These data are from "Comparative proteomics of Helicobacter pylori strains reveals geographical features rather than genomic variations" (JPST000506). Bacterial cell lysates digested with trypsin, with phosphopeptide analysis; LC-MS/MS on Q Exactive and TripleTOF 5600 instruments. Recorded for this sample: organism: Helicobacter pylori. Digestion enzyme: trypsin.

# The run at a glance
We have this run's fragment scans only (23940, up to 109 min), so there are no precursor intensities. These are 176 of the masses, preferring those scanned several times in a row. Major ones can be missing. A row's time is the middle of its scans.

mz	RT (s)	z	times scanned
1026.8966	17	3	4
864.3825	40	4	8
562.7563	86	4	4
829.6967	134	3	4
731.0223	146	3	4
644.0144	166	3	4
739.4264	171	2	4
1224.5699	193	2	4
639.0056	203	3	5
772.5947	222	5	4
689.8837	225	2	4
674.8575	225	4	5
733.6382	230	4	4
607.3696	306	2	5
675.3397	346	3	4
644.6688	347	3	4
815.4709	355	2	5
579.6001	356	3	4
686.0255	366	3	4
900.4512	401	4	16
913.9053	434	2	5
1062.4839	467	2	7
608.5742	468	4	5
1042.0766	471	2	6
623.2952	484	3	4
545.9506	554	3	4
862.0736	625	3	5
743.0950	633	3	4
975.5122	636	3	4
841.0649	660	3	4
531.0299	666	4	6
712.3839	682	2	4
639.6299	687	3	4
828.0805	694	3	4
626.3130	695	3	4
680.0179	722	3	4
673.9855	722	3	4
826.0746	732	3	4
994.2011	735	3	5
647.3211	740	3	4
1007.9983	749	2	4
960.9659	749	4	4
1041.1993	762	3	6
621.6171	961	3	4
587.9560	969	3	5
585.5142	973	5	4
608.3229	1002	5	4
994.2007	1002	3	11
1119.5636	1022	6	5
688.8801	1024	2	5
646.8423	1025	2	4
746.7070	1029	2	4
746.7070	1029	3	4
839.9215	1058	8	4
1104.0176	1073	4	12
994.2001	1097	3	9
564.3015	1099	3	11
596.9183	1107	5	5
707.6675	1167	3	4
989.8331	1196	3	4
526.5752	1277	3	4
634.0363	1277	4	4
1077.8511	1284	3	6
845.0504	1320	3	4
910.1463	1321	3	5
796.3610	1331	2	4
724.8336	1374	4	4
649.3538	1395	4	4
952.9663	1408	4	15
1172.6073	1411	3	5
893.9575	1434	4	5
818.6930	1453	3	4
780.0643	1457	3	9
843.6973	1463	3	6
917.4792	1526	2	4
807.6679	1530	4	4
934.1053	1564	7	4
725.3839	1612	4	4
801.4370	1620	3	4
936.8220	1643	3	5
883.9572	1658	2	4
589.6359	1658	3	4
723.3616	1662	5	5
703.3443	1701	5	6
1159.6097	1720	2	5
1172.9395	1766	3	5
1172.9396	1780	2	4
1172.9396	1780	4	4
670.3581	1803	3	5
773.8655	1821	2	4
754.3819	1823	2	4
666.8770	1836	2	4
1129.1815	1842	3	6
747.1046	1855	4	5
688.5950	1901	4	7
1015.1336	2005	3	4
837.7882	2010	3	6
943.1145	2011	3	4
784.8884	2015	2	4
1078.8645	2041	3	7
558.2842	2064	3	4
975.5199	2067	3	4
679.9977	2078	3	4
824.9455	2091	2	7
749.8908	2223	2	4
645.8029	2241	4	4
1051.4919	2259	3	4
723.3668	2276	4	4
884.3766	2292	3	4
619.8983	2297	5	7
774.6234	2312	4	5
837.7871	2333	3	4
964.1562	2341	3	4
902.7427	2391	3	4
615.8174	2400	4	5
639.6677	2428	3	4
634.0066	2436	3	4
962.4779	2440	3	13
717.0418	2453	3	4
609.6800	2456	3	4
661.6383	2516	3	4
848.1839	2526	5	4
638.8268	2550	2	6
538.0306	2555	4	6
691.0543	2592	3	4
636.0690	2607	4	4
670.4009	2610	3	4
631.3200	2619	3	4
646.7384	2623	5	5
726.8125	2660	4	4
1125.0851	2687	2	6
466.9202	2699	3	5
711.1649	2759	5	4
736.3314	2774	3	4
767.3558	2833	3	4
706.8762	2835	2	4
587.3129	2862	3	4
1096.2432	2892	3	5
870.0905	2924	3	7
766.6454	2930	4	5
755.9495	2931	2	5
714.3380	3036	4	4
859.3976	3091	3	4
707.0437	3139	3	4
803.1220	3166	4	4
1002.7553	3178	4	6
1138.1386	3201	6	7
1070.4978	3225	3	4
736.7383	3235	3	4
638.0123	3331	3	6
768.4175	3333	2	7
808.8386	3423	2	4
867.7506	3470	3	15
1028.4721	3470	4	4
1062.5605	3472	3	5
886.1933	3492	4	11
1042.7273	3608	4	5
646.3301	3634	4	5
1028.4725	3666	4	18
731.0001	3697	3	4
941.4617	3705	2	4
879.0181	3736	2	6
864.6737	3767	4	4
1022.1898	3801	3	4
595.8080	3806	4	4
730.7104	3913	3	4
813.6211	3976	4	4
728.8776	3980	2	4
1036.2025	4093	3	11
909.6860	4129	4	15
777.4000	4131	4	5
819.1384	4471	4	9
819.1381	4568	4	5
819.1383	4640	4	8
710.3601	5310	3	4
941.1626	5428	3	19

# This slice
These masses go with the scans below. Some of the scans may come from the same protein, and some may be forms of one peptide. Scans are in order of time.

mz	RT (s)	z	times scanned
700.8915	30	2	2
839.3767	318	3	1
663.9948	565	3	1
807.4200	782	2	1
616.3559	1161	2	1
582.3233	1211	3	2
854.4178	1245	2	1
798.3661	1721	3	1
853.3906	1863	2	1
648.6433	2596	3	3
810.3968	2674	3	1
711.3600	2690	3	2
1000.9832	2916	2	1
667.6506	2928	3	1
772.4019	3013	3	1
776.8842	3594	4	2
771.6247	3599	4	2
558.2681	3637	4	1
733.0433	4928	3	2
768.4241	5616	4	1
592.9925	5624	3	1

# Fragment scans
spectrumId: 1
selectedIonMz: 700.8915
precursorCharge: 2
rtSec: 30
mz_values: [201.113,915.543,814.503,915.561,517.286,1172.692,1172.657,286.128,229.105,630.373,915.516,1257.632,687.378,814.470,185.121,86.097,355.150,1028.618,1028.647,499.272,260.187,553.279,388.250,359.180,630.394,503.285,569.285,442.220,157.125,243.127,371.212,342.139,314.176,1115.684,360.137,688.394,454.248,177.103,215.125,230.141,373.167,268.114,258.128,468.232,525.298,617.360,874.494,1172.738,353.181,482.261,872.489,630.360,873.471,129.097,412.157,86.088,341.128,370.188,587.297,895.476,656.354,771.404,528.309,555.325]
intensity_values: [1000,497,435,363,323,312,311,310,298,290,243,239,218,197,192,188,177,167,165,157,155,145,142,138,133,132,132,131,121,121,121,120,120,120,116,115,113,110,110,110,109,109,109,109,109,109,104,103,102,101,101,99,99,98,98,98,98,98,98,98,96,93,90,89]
Ranking:
  DIGSLTLALEQLK, very strong, 99%
Interpreted peaks:
L/I immonium 86.097
b4 373.167
y3 388.250
y4 517.286
b6-H2O 569.285
b6 587.297
y5 630.373
b8 771.404
y7 814.503
y8 915.543
y9 1028.647
y10 1115.684
y11 1172.692

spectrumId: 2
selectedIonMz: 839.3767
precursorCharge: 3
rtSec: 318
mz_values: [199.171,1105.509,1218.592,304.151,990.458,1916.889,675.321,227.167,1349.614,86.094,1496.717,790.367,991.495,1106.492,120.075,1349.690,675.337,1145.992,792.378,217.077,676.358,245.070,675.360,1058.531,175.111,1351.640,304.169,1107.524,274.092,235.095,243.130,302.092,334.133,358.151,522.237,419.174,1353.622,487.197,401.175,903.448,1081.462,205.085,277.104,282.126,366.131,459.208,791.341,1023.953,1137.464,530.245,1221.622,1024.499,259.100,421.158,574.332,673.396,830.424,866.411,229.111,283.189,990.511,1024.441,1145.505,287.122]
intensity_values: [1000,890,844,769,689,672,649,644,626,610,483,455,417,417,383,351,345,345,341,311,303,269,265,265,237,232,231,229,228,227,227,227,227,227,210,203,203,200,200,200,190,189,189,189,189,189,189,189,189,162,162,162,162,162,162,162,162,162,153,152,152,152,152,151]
Ranking:
  LLEDEGFESFMIDSLDGAKDER, strong, 90%
Interpreted peaks:
L/I immonium 86.094
y3-H2O 401.175
y12++ 675.321
y6 675.337
y7 790.367
y14++ 792.378
y8 903.448
y10 1105.509
y20++ 1145.505
y11 1218.592
y12 1349.614
y13 1496.717
y17 1916.889

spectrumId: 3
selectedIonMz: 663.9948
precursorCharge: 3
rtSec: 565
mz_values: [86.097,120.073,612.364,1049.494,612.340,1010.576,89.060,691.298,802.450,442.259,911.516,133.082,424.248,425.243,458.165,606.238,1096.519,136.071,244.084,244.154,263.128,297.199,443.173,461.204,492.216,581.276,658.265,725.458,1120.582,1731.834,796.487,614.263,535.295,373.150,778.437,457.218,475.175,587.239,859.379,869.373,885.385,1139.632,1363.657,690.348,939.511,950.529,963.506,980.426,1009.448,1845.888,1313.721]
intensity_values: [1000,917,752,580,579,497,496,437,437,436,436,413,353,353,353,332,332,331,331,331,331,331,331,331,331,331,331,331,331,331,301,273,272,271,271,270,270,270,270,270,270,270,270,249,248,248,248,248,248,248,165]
Ranking:
  [Gln->pyro-Glu]-QTFTYLNEVDAIGLPTPK, strong, 90%
Interpreted peaks:
L/I immonium 86.097
y4-H2O 424.248
y4-NH3 425.243
y4 442.259
b4 461.204
y6 612.364
y7 725.458
y8 796.487
y9 911.516
b8 980.426
y10 1010.576
y11 1139.632

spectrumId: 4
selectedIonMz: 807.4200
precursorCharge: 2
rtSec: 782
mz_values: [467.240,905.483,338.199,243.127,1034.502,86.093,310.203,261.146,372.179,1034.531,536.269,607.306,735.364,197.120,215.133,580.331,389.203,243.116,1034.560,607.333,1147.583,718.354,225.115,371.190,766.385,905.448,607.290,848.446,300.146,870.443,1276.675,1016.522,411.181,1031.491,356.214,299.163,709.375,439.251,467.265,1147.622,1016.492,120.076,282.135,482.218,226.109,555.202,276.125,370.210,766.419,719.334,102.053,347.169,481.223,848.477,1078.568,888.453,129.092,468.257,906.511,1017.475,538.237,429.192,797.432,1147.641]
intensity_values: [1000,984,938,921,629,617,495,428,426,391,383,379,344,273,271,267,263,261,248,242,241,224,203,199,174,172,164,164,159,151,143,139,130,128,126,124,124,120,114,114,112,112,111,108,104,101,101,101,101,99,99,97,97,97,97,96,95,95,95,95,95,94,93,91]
Ranking:
  [Gln->pyro-Glu]-QLIELEGLQAFQNK, moderate, 65%
  [Gln->pyro-Glu]-QLLELEGLQAFQNK, very weak, 35%
Mass alone cannot separate the I and L versions.
Interpreted peaks for the leading candidate:
internal QAF 347.169
internal GLQA 370.210
b5 580.331
b6 709.375
y6-NH3 718.354
y6 735.364
b7 766.385
y7 848.477
y8-NH3 888.453
y8 905.483
y9-H2O 1016.522
y9 1034.531
b10 1078.568
y10 1147.622
y11 1276.675

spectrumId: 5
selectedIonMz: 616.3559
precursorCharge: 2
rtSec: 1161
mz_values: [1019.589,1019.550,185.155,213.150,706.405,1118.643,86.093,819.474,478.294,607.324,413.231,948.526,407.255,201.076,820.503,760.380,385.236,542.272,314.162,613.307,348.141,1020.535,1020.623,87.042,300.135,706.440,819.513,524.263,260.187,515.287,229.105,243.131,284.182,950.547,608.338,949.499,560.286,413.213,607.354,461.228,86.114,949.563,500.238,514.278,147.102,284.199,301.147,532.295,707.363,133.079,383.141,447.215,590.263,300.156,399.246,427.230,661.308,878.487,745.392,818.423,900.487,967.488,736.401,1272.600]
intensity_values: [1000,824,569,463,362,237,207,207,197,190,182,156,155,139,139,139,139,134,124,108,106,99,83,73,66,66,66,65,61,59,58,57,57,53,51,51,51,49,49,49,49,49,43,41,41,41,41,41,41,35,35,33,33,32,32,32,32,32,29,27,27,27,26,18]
Ranking:
  IVAEIVEAFLK, very strong, 99%
Interpreted peaks:
b3 284.199
internal VAE 300.156
b4 413.231
y4 478.294
y5 607.354
y6 706.405
y7 819.513
y8 948.526
y9 1019.589
y10 1118.643

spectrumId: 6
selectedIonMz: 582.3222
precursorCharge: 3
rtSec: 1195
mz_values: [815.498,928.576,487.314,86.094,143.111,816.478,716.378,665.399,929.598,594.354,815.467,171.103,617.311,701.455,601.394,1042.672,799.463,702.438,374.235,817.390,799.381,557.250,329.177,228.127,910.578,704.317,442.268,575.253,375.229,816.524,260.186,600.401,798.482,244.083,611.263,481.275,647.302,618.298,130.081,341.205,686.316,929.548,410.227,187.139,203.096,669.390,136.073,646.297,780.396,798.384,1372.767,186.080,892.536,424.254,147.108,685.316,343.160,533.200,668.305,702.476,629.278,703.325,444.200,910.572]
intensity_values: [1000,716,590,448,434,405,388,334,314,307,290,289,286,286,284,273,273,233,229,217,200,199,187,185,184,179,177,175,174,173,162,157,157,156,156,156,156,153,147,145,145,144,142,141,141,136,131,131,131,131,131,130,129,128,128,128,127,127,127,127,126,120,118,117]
Ranking:
  AVTTSDQILNTLLNLK picked at isotope +1, moderate, 80%
  AVTTSDQ[Deamidated]ILNTLLNLK, very weak, 5%
  none of these, very weak, 15%
A deamidated peptide is hard to tell from a heavier isotope of the unmodified one.
Interpreted peaks for the leading candidate:
L/I immonium 86.094
y3 374.235
b6-H2O 557.250
y5 600.401
b7-H2O 685.316
b7-H2O isotope 686.316
y6 701.455
b7 703.325
b8-H2O 798.384
y7-NH3 798.482
b8-NH3 799.381
y7 815.498
y8-H2O 910.572
y8 928.576

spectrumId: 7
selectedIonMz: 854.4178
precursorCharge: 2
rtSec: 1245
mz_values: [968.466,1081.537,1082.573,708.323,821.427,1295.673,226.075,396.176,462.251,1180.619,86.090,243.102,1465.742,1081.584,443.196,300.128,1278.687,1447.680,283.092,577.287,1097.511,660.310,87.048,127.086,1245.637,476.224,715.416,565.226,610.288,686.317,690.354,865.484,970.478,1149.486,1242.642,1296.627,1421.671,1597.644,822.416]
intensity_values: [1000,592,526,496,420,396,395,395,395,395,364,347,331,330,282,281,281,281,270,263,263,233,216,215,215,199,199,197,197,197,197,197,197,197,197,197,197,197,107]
Ranking:
  NQGLDVLFIMDSVTR, very strong, 99%
Interpreted peaks:
b2 243.102
b3 300.128
y8-NH3++ 476.224
y5 577.287
b6-NH3 610.288
y6 708.323
y7 821.427
y8 968.466
y9 1081.584
y10 1180.619
y11 1295.673
y13 1465.742

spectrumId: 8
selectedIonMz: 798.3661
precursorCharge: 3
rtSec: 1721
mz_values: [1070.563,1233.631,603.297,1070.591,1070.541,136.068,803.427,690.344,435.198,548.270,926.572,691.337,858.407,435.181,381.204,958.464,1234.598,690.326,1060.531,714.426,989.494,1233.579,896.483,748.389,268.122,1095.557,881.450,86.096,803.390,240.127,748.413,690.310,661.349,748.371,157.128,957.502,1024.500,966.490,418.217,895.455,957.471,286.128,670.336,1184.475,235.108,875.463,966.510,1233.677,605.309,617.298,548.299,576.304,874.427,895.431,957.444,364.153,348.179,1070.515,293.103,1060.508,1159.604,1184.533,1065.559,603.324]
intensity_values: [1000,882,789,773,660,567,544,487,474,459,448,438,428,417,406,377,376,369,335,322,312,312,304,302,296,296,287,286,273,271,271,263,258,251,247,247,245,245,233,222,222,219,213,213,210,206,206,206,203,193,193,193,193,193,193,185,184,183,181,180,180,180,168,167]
Ranking:
  AIYESASDFEALEAFSLLC[Carbamidomethyl]QK picked at isotope +1, moderate, 65%
  none of these, very weak, 35%
Interpreted peaks:
L/I immonium 86.096
y3 435.198
y9++ 548.270
b6-H2O 617.298
y6 748.413
y7 895.455
y17++ 958.464
y8 966.510
y9 1095.557
b11 1184.533

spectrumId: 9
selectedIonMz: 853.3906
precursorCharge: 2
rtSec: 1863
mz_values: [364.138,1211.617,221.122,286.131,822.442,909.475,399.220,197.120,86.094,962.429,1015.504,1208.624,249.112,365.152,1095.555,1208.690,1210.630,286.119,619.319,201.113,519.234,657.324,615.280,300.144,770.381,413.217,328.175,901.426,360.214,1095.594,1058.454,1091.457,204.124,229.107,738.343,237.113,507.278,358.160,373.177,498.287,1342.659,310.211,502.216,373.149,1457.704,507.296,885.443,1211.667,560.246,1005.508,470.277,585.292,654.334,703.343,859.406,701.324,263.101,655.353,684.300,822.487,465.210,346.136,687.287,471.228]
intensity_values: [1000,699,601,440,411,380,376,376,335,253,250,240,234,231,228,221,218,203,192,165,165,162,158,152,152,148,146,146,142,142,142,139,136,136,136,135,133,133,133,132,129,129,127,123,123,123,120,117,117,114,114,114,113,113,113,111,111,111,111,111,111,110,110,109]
Ranking: unassigned

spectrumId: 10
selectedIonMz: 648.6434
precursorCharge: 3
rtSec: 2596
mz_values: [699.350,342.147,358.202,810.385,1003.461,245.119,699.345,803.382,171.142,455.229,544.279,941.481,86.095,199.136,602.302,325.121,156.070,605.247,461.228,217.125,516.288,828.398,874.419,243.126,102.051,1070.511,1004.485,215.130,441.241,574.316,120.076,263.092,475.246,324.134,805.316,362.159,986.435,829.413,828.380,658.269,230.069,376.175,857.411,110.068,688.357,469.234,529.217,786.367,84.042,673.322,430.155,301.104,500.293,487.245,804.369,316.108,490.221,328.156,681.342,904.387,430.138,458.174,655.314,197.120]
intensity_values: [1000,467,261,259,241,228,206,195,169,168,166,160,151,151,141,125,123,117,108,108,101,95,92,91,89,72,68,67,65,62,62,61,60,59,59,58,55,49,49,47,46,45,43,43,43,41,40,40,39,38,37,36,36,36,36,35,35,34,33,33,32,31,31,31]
Ranking:
  VVFDLNDAEIEPFLWH, very strong, 99%
Interpreted peaks:
E-H2O immonium 84.042
L/I immonium 86.095
H immonium 110.068
internal DAE 316.108
y2 342.147
y3 455.229
b4 461.228
internal VFDL 475.246
internal IEPF 487.245
internal FDLN 490.221
b5 574.316
y4 602.302
b6 688.357
y5 699.350
b7 803.382
y6-H2O 810.385
y6 828.398
b8 874.419
y7 941.481
b9-NH3 986.435
b9 1003.461
y8 1070.511

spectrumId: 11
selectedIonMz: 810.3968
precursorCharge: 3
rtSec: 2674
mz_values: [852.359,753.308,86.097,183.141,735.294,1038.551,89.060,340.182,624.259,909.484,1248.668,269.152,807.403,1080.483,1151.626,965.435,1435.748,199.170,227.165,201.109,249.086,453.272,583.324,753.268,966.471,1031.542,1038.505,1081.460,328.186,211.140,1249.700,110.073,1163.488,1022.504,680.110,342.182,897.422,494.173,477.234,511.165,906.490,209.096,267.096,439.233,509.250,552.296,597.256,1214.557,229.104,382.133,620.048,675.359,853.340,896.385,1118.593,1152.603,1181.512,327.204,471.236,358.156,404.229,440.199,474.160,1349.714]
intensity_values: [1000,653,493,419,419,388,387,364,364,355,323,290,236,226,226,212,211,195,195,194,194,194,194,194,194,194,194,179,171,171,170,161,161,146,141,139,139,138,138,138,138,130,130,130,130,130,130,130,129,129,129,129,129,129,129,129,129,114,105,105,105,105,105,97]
Ranking:
  EHDELEVIDTPLEVDLEIAHL, strong, 90%
Interpreted peaks:
L/I immonium 86.097
H immonium 110.073
internal VID 328.186
internal PLE 340.182
internal DEL 358.156
b3 382.133
y4 453.272
b4 511.165
b5 624.259
y12++ 675.359
b6-H2O 735.294
b6 753.308
b7 852.359
y8 909.484
b8 965.435
y9 1038.551
b9 1080.483
y10 1151.626
b10 1181.512
y11 1248.668
y12 1349.714

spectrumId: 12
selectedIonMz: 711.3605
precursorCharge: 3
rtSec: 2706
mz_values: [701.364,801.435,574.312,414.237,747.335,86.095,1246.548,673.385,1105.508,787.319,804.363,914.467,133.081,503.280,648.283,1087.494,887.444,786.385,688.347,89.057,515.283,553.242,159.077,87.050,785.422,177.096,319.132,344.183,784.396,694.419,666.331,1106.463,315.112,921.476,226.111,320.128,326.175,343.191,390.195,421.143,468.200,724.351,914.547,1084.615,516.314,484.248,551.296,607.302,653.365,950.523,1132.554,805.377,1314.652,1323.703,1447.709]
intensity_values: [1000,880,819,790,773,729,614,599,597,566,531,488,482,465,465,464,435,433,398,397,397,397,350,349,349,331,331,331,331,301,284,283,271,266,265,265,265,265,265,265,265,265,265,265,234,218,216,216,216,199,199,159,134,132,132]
Ranking:
  [Carbamidomethyl]-LGPC[Carbamidomethyl]YVGPFGLLQVAADGIK, moderate, 70%
  none of these, very weak, 30%
Interpreted peaks:
L/I immonium 86.095
internal GPC[Carbamidomethyl] 315.112
y4-H2O 414.237
y5 503.280
y6 574.312
b5 648.283
y7 673.385
b6 747.335
y8 801.435
b7 804.363
y9 914.547
y11 1084.615
b10-H2O 1087.494
b10 1105.508

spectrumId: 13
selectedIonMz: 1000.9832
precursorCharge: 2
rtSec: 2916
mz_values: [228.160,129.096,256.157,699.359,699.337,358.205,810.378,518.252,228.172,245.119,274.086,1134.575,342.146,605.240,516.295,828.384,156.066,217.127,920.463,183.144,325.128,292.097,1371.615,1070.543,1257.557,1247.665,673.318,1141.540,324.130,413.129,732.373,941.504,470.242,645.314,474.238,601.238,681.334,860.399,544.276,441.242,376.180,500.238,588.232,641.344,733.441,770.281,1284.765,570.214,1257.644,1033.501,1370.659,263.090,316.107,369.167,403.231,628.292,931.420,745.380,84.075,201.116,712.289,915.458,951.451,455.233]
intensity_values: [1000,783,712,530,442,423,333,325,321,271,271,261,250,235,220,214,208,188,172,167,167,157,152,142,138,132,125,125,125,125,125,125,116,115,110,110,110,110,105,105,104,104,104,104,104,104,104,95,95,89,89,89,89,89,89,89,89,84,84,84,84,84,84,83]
Compared with scan 10, this peptide measures about 57.04 Da heavier. The peaks in common include scan 10's y3, y5 and y6.
Ranking:
  [Carbamidomethyl]-VVFDLNDAEIEPFLWH, moderate, 70%
  none of these, very weak, 30%
Interpreted peaks:
a2 228.172
b3 403.231
y3 455.233
b4-H2O 500.238
b4 518.252
y5 699.359
b6 745.380
y6-H2O 810.378
y6 828.384
b7 860.399
y7 941.504
y8 1070.543
y9 1141.540
y11 1370.659

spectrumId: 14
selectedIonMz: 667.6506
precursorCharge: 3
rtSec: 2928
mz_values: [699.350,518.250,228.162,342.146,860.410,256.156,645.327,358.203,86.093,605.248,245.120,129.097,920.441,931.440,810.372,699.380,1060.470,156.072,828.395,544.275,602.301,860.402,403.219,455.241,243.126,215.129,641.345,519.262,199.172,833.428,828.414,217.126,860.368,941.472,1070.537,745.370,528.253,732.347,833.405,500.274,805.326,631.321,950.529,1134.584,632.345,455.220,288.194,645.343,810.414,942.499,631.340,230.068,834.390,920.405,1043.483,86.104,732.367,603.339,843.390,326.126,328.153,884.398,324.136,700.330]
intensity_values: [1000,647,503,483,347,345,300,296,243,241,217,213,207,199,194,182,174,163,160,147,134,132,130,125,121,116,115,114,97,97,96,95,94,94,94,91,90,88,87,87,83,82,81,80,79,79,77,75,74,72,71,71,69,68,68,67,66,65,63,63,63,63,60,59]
Compared with scan 10, this peptide measures about 57.02 Da heavier. Shared peaks include scan 10's y2, y3, y4, y5, y6 and y7. Moved by the same mass: scan 10's b4 to 518.250, b5 to 631.340, b6 to 745.370, b7 to 860.410, b8 to 931.440.
Ranking:
  [Carbamidomethyl]-VVFDLNDAEIEPFLWH, moderate, 70%
  none of these, very weak, 30%
Interpreted peaks:
L/I immonium 86.093
y1 156.072
y2 342.146
y3 455.241
b4 518.250
y4 602.301
b5 631.340
y5 699.350
b6 745.370
y6-H2O 810.372
y6 828.395
b7-NH3 843.390
b7 860.410
b8 931.440
y7 941.472
b9-NH3 1043.483
b9 1060.470
y8 1070.537

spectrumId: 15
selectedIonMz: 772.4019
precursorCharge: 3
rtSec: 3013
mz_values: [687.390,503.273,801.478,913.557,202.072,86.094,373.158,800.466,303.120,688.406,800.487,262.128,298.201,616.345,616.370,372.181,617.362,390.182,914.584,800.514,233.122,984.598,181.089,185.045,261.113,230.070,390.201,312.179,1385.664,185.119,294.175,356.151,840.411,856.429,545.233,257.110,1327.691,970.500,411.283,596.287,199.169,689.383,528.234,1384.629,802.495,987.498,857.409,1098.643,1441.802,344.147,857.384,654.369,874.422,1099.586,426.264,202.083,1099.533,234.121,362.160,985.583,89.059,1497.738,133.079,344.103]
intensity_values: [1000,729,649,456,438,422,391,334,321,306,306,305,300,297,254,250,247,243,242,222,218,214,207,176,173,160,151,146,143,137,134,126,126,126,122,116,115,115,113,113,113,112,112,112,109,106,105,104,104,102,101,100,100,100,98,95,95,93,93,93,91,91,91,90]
Ranking:
  SNTPYPTLLNDNALLALLQDK picked at isotope +1, weak, 55%
  SNTPYPTLLDDNALLALLQDK, very weak, 35%
Another sequence also explains some of the peaks.
Interpreted peaks for the leading candidate:
L/I immonium 86.094
b2 202.083
y3-H2O 372.181
y3 390.201
internal ALLQ 426.264
y4 503.273
b5-H2O 545.233
y5 616.370
y6 687.390
y7 800.487
b8-H2O 856.429
b8-NH3 857.409
b8 874.422
y8 913.557
b9-NH3 970.500
y9 984.598
b9 987.498
y10 1098.643
y12 1327.691
b13-NH3 1384.629
b14-NH3 1497.738

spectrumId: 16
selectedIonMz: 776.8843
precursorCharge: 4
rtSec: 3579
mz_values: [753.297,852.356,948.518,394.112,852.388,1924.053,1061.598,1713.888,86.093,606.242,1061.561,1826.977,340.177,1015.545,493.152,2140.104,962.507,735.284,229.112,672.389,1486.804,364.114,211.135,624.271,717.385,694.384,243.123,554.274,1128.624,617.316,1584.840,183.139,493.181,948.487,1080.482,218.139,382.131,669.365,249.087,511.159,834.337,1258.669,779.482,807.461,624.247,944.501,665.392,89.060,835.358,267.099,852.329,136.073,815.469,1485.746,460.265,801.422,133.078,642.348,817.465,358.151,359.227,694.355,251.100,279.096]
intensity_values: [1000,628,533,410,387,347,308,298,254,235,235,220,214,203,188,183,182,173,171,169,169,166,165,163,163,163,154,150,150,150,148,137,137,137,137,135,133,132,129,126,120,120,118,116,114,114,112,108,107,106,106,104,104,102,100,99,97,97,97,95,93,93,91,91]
Relative to scan 11, the neutral mass is about 675.34 Da heavier. Shared peaks include scan 11's b3, b5, b6 and b9. Shifted by that mass: that scan's y4 to 1128.624 (y10 here), y8 to 1584.840 (y14 here), y9 to 1713.888 (y15 here), y10 to 1826.977 (y16 here).
Ranking:
  EHDELEVIDTPLEVDLEIAHLAYIEAK, very strong, 99%
Interpreted peaks:
L/I immonium 86.093
Y immonium 136.073
b3 382.131
y4 460.265
internal PLEVD 554.274
b5-H2O 606.242
b5 624.271
y6 694.384
b6-H2O 735.284
b6 753.297
y7 807.461
b7 852.388
y8 944.501
y17++ 962.507
y9 1015.545
y19-H2O++ 1061.561
b9 1080.482
y10 1128.624
y14 1584.840
y15 1713.888
y16 1826.977
y17 1924.053
y19 2140.104

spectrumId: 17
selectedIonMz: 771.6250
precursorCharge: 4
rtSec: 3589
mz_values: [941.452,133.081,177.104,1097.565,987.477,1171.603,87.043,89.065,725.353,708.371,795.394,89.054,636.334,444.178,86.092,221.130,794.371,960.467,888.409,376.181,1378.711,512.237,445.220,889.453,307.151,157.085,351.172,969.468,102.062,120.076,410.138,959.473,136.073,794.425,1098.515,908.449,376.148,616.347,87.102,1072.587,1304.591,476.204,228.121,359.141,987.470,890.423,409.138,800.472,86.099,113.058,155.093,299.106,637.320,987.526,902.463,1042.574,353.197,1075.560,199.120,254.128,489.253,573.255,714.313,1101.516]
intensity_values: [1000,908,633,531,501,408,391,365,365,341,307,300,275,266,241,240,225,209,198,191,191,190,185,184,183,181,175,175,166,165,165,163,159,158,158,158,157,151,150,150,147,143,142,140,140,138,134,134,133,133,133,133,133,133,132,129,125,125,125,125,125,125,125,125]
Ranking:
  ENRLPDYVIAC[Carbamidomethyl]VGGGSNAIGVFSAFLNDK, strong, 90%
Interpreted peaks:
L/I immonium 86.099
Y immonium 136.073
internal PDY 376.148
y3 376.181
y5 636.334
b6 725.353
b7 888.409
y8 941.452
b8-H2O 969.468
b8 987.477
y10 1097.565
b10 1171.603
y13-NH3 1378.711

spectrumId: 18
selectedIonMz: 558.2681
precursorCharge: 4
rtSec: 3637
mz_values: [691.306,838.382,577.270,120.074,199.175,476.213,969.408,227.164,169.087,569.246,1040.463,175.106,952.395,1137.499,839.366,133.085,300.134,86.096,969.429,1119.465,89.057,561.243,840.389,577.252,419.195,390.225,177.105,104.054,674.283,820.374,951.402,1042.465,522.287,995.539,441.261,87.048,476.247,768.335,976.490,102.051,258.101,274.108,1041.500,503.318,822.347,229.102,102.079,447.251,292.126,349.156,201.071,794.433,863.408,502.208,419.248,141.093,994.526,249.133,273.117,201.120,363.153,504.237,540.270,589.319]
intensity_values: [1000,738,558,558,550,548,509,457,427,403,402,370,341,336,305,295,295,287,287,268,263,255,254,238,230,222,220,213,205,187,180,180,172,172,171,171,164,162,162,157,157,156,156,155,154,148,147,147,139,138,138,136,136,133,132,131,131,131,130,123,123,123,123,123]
Ranking:
  IIYLGSFAEVPAMFNTWDR, very strong, 99%
Interpreted peaks:
L/I immonium 86.096
M immonium 104.054
y2-NH3 273.117
internal GSF 292.126
internal PAM 300.134
y7-H2O++ 476.213
b4 503.318
internal PAMFN 561.243
y4 577.270
y5-NH3 674.283
y5 691.306
b7 794.433
y6-H2O 820.374
y6 838.382
y7-H2O 951.402
y7-NH3 952.395
y7 969.429
b9 994.526
y8 1040.463
y9 1137.499

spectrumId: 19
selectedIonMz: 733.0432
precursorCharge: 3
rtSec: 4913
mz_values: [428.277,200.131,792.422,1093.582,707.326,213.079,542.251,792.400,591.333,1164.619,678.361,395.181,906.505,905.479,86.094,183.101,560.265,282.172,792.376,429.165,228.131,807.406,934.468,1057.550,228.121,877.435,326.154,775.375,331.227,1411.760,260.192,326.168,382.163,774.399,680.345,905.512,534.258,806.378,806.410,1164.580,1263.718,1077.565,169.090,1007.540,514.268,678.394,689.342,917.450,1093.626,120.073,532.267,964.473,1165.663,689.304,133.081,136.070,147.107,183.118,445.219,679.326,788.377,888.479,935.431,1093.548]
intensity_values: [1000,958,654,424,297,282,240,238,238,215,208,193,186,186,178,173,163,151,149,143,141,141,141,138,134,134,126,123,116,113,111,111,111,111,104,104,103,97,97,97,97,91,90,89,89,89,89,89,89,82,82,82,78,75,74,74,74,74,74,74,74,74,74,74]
Ranking:
  NLPDLSFFVASTLNSYPALK, strong, 90%
Interpreted peaks:
L/I immonium 86.094
b2 228.131
y2 260.192
internal LPD 326.168
internal PDLSF 560.265
y6 678.394
y7 792.422
y8-NH3 888.479
y8 905.512
b8-NH3 917.450
b8 934.468
y10 1093.582
y11 1164.619
y12 1263.718

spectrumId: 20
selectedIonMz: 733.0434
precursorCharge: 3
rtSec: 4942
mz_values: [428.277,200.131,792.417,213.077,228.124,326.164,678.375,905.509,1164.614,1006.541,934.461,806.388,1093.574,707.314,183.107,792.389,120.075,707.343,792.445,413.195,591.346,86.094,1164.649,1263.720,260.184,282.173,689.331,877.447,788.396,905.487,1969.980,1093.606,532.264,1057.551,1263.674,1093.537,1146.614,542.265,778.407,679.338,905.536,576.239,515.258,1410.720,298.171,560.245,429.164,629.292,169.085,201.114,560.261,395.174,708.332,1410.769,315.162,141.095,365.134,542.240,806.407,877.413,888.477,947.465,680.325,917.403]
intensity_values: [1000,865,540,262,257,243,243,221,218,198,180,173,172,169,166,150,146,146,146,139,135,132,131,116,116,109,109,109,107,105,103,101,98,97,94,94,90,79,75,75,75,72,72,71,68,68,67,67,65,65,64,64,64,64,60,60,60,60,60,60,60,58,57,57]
The same precursor as scan 19 and at about the same time. Recurring here: that scan's b8, y7, y8, y10 and y11.
Ranking:
  NLPDLSFFVASTLNSYPALK, strong, 90%
Interpreted peaks:
L/I immonium 86.094
internal LNS 315.162
y4 428.277
y5 591.346
y6 678.375
y7 792.417
y8-NH3 888.477
y8 905.509
b8 934.461
y9 1006.541
y10 1093.574
y11-H2O 1146.614
y11 1164.614
y12 1263.674
y13 1410.769
y18 1969.980

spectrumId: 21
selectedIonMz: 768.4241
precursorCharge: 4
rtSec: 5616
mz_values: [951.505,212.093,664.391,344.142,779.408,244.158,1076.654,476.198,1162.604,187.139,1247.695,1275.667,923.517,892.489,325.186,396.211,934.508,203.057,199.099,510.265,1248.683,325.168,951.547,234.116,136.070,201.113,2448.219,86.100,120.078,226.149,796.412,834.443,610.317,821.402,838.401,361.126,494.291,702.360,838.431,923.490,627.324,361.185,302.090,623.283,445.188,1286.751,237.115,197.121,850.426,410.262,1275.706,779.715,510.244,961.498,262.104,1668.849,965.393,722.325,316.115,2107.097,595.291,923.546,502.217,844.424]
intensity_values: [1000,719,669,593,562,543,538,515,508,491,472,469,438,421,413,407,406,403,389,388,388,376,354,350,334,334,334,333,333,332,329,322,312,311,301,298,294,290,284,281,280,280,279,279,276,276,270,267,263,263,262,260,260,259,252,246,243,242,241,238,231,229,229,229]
Ranking:
  DLIERPNIPNIPNIANPIAIIDGISFIK, strong, 90%
Interpreted peaks:
F immonium 120.078
y4 494.291
b5-NH3 610.317
y6 664.391
y7 779.408
b7-NH3 821.402
b7 838.431
y8 892.489
a8 923.517
b8 951.505
b10 1162.604
a11 1247.695
b11 1275.706
y12 1286.751

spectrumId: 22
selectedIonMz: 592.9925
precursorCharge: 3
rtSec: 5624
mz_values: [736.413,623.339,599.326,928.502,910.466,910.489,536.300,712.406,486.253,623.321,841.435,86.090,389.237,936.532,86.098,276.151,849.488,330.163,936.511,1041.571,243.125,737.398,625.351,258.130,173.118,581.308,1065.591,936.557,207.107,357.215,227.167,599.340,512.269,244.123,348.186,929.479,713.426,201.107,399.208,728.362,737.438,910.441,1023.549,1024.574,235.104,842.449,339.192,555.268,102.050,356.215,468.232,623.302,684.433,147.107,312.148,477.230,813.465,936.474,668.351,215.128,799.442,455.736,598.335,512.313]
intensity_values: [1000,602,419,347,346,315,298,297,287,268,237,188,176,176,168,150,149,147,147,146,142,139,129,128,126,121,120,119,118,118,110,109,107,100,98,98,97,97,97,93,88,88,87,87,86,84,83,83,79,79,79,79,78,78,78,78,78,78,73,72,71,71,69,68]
Ranking:
  DKLEILESLISFLEK, weak, 50%
  DKLEILESIISFLEK, weak, 50%
Mass alone cannot separate the I and L versions.
Interpreted peaks for the leading candidate:
L/I immonium 86.098
internal SF 235.104
b2 244.123
y2 276.151
internal LES 330.163
internal LEI 356.215
b3 357.215
y3 389.237
b8-H2O++ 455.736
internal SFLE 477.230
b4 486.253
y4 536.300
b5 599.340
y5 623.339
b6 712.406
y6 736.413
y7 849.488
b8-H2O 910.489
b8 928.502
y8 936.532
b9-H2O 1023.549
b9-NH3 1024.574
b9 1041.571
y9 1065.591

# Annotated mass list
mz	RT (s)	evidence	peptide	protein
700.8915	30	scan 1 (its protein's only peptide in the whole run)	DIGSLTLALEQLK	xseA (rests on one peptide)
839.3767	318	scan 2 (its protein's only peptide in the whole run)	LLEDEGFESFMIDSLDGAKDER	ppnK (rests on one peptide)
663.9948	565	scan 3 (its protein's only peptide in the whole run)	[Gln->pyro-Glu]-QTFTYLNEVDAIGLPTPK	mutS2 (rests on one peptide)
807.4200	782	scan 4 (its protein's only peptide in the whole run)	[Gln->pyro-Glu]-QLIELEGLQAFQNK (I or L uncertain)	serS (rests on one peptide)
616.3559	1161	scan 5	IVAEIVEAFLK	Mechanosensitive ion channel family protein (A0ABD4B8D3)
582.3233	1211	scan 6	AVTTSDQILNTLLNLK picked at isotope +1 (uncertain)	flgE
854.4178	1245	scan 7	NQGLDVLFIMDSVTR	fliI
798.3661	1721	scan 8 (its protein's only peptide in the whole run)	AIYESASDFEALEAFSLLC[Carbamidomethyl]QK picked at isotope +1 (uncertain)	a variant or close relative of trpB, if the peptide is right (rests on one peptide)
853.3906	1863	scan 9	unknown	-
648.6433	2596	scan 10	VVFDLNDAEIEPFLWH	a variant or close relative of ABC transporter substrate-binding protein (A0AAE7TS00)
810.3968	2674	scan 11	EHDELEVIDTPLEVDLEIAHL	Menaquinone biosynthesis decarboxylase (A0ABD7CCS2)
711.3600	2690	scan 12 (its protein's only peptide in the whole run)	[Carbamidomethyl]-LGPC[Carbamidomethyl]YVGPFGLLQVAADGIK (uncertain)	nuoH, if the peptide is right (rests on one peptide)
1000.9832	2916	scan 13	[Carbamidomethyl]-VVFDLNDAEIEPFLWH (uncertain)	a variant or close relative of ABC transporter substrate-binding protein (A0AAE7TS00), if the peptide is right
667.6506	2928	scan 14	[Carbamidomethyl]-VVFDLNDAEIEPFLWH (uncertain)	a variant or close relative of ABC transporter substrate-binding protein (A0AAE7TS00), if the peptide is right
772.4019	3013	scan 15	SNTPYPTLLNDNALLALLQDK picked at isotope +1 (uncertain)	a variant or close relative of Menaquinone biosynthesis decarboxylase (A0ABD7CCS2), if the peptide is right
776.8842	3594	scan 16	EHDELEVIDTPLEVDLEIAHLAYIEAK	Menaquinone biosynthesis decarboxylase (A0ABD7CCS2)
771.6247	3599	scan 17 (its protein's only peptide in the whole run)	ENRLPDYVIAC[Carbamidomethyl]VGGGSNAIGVFSAFLNDK	a variant or close relative of trpB (rests on one peptide)
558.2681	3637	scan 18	IIYLGSFAEVPAMFNTWDR	ABC transporter substrate-binding protein (A0AAE7TS00)
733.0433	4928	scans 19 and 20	NLPDLSFFVASTLNSYPALK	Lipase (A0A4Y4X1Q0)
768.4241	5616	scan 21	DLIERPNIPNIPNIANPIAIIDGISFIK	Mechanosensitive ion channel family protein (A0ABD4B8D3)
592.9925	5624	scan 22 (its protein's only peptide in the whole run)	DKLEILESLISFLEK (I or L uncertain)	hemN (rests on one peptide)

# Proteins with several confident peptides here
- Scans 5 and 21: 2 peptides of Mechanosensitive ion channel family protein (AM496_00570, A0ABD4B8D3). These scans cover residues 109-136 and 481-491 of its 523 residues.
- Scans 10 and 18: 2 peptides of ABC transporter substrate-binding protein (HG562_07875, A0AAE7TS00) or of its close relatives. Scans 13 and 14 may belong here too.
- Scans 11 and 16: 2 peptides of Menaquinone biosynthesis decarboxylase (HGK51_05000, A0ABD7CCS2). These scans cover residues 10-36 of its 616 residues. Scan 15 may belong here too.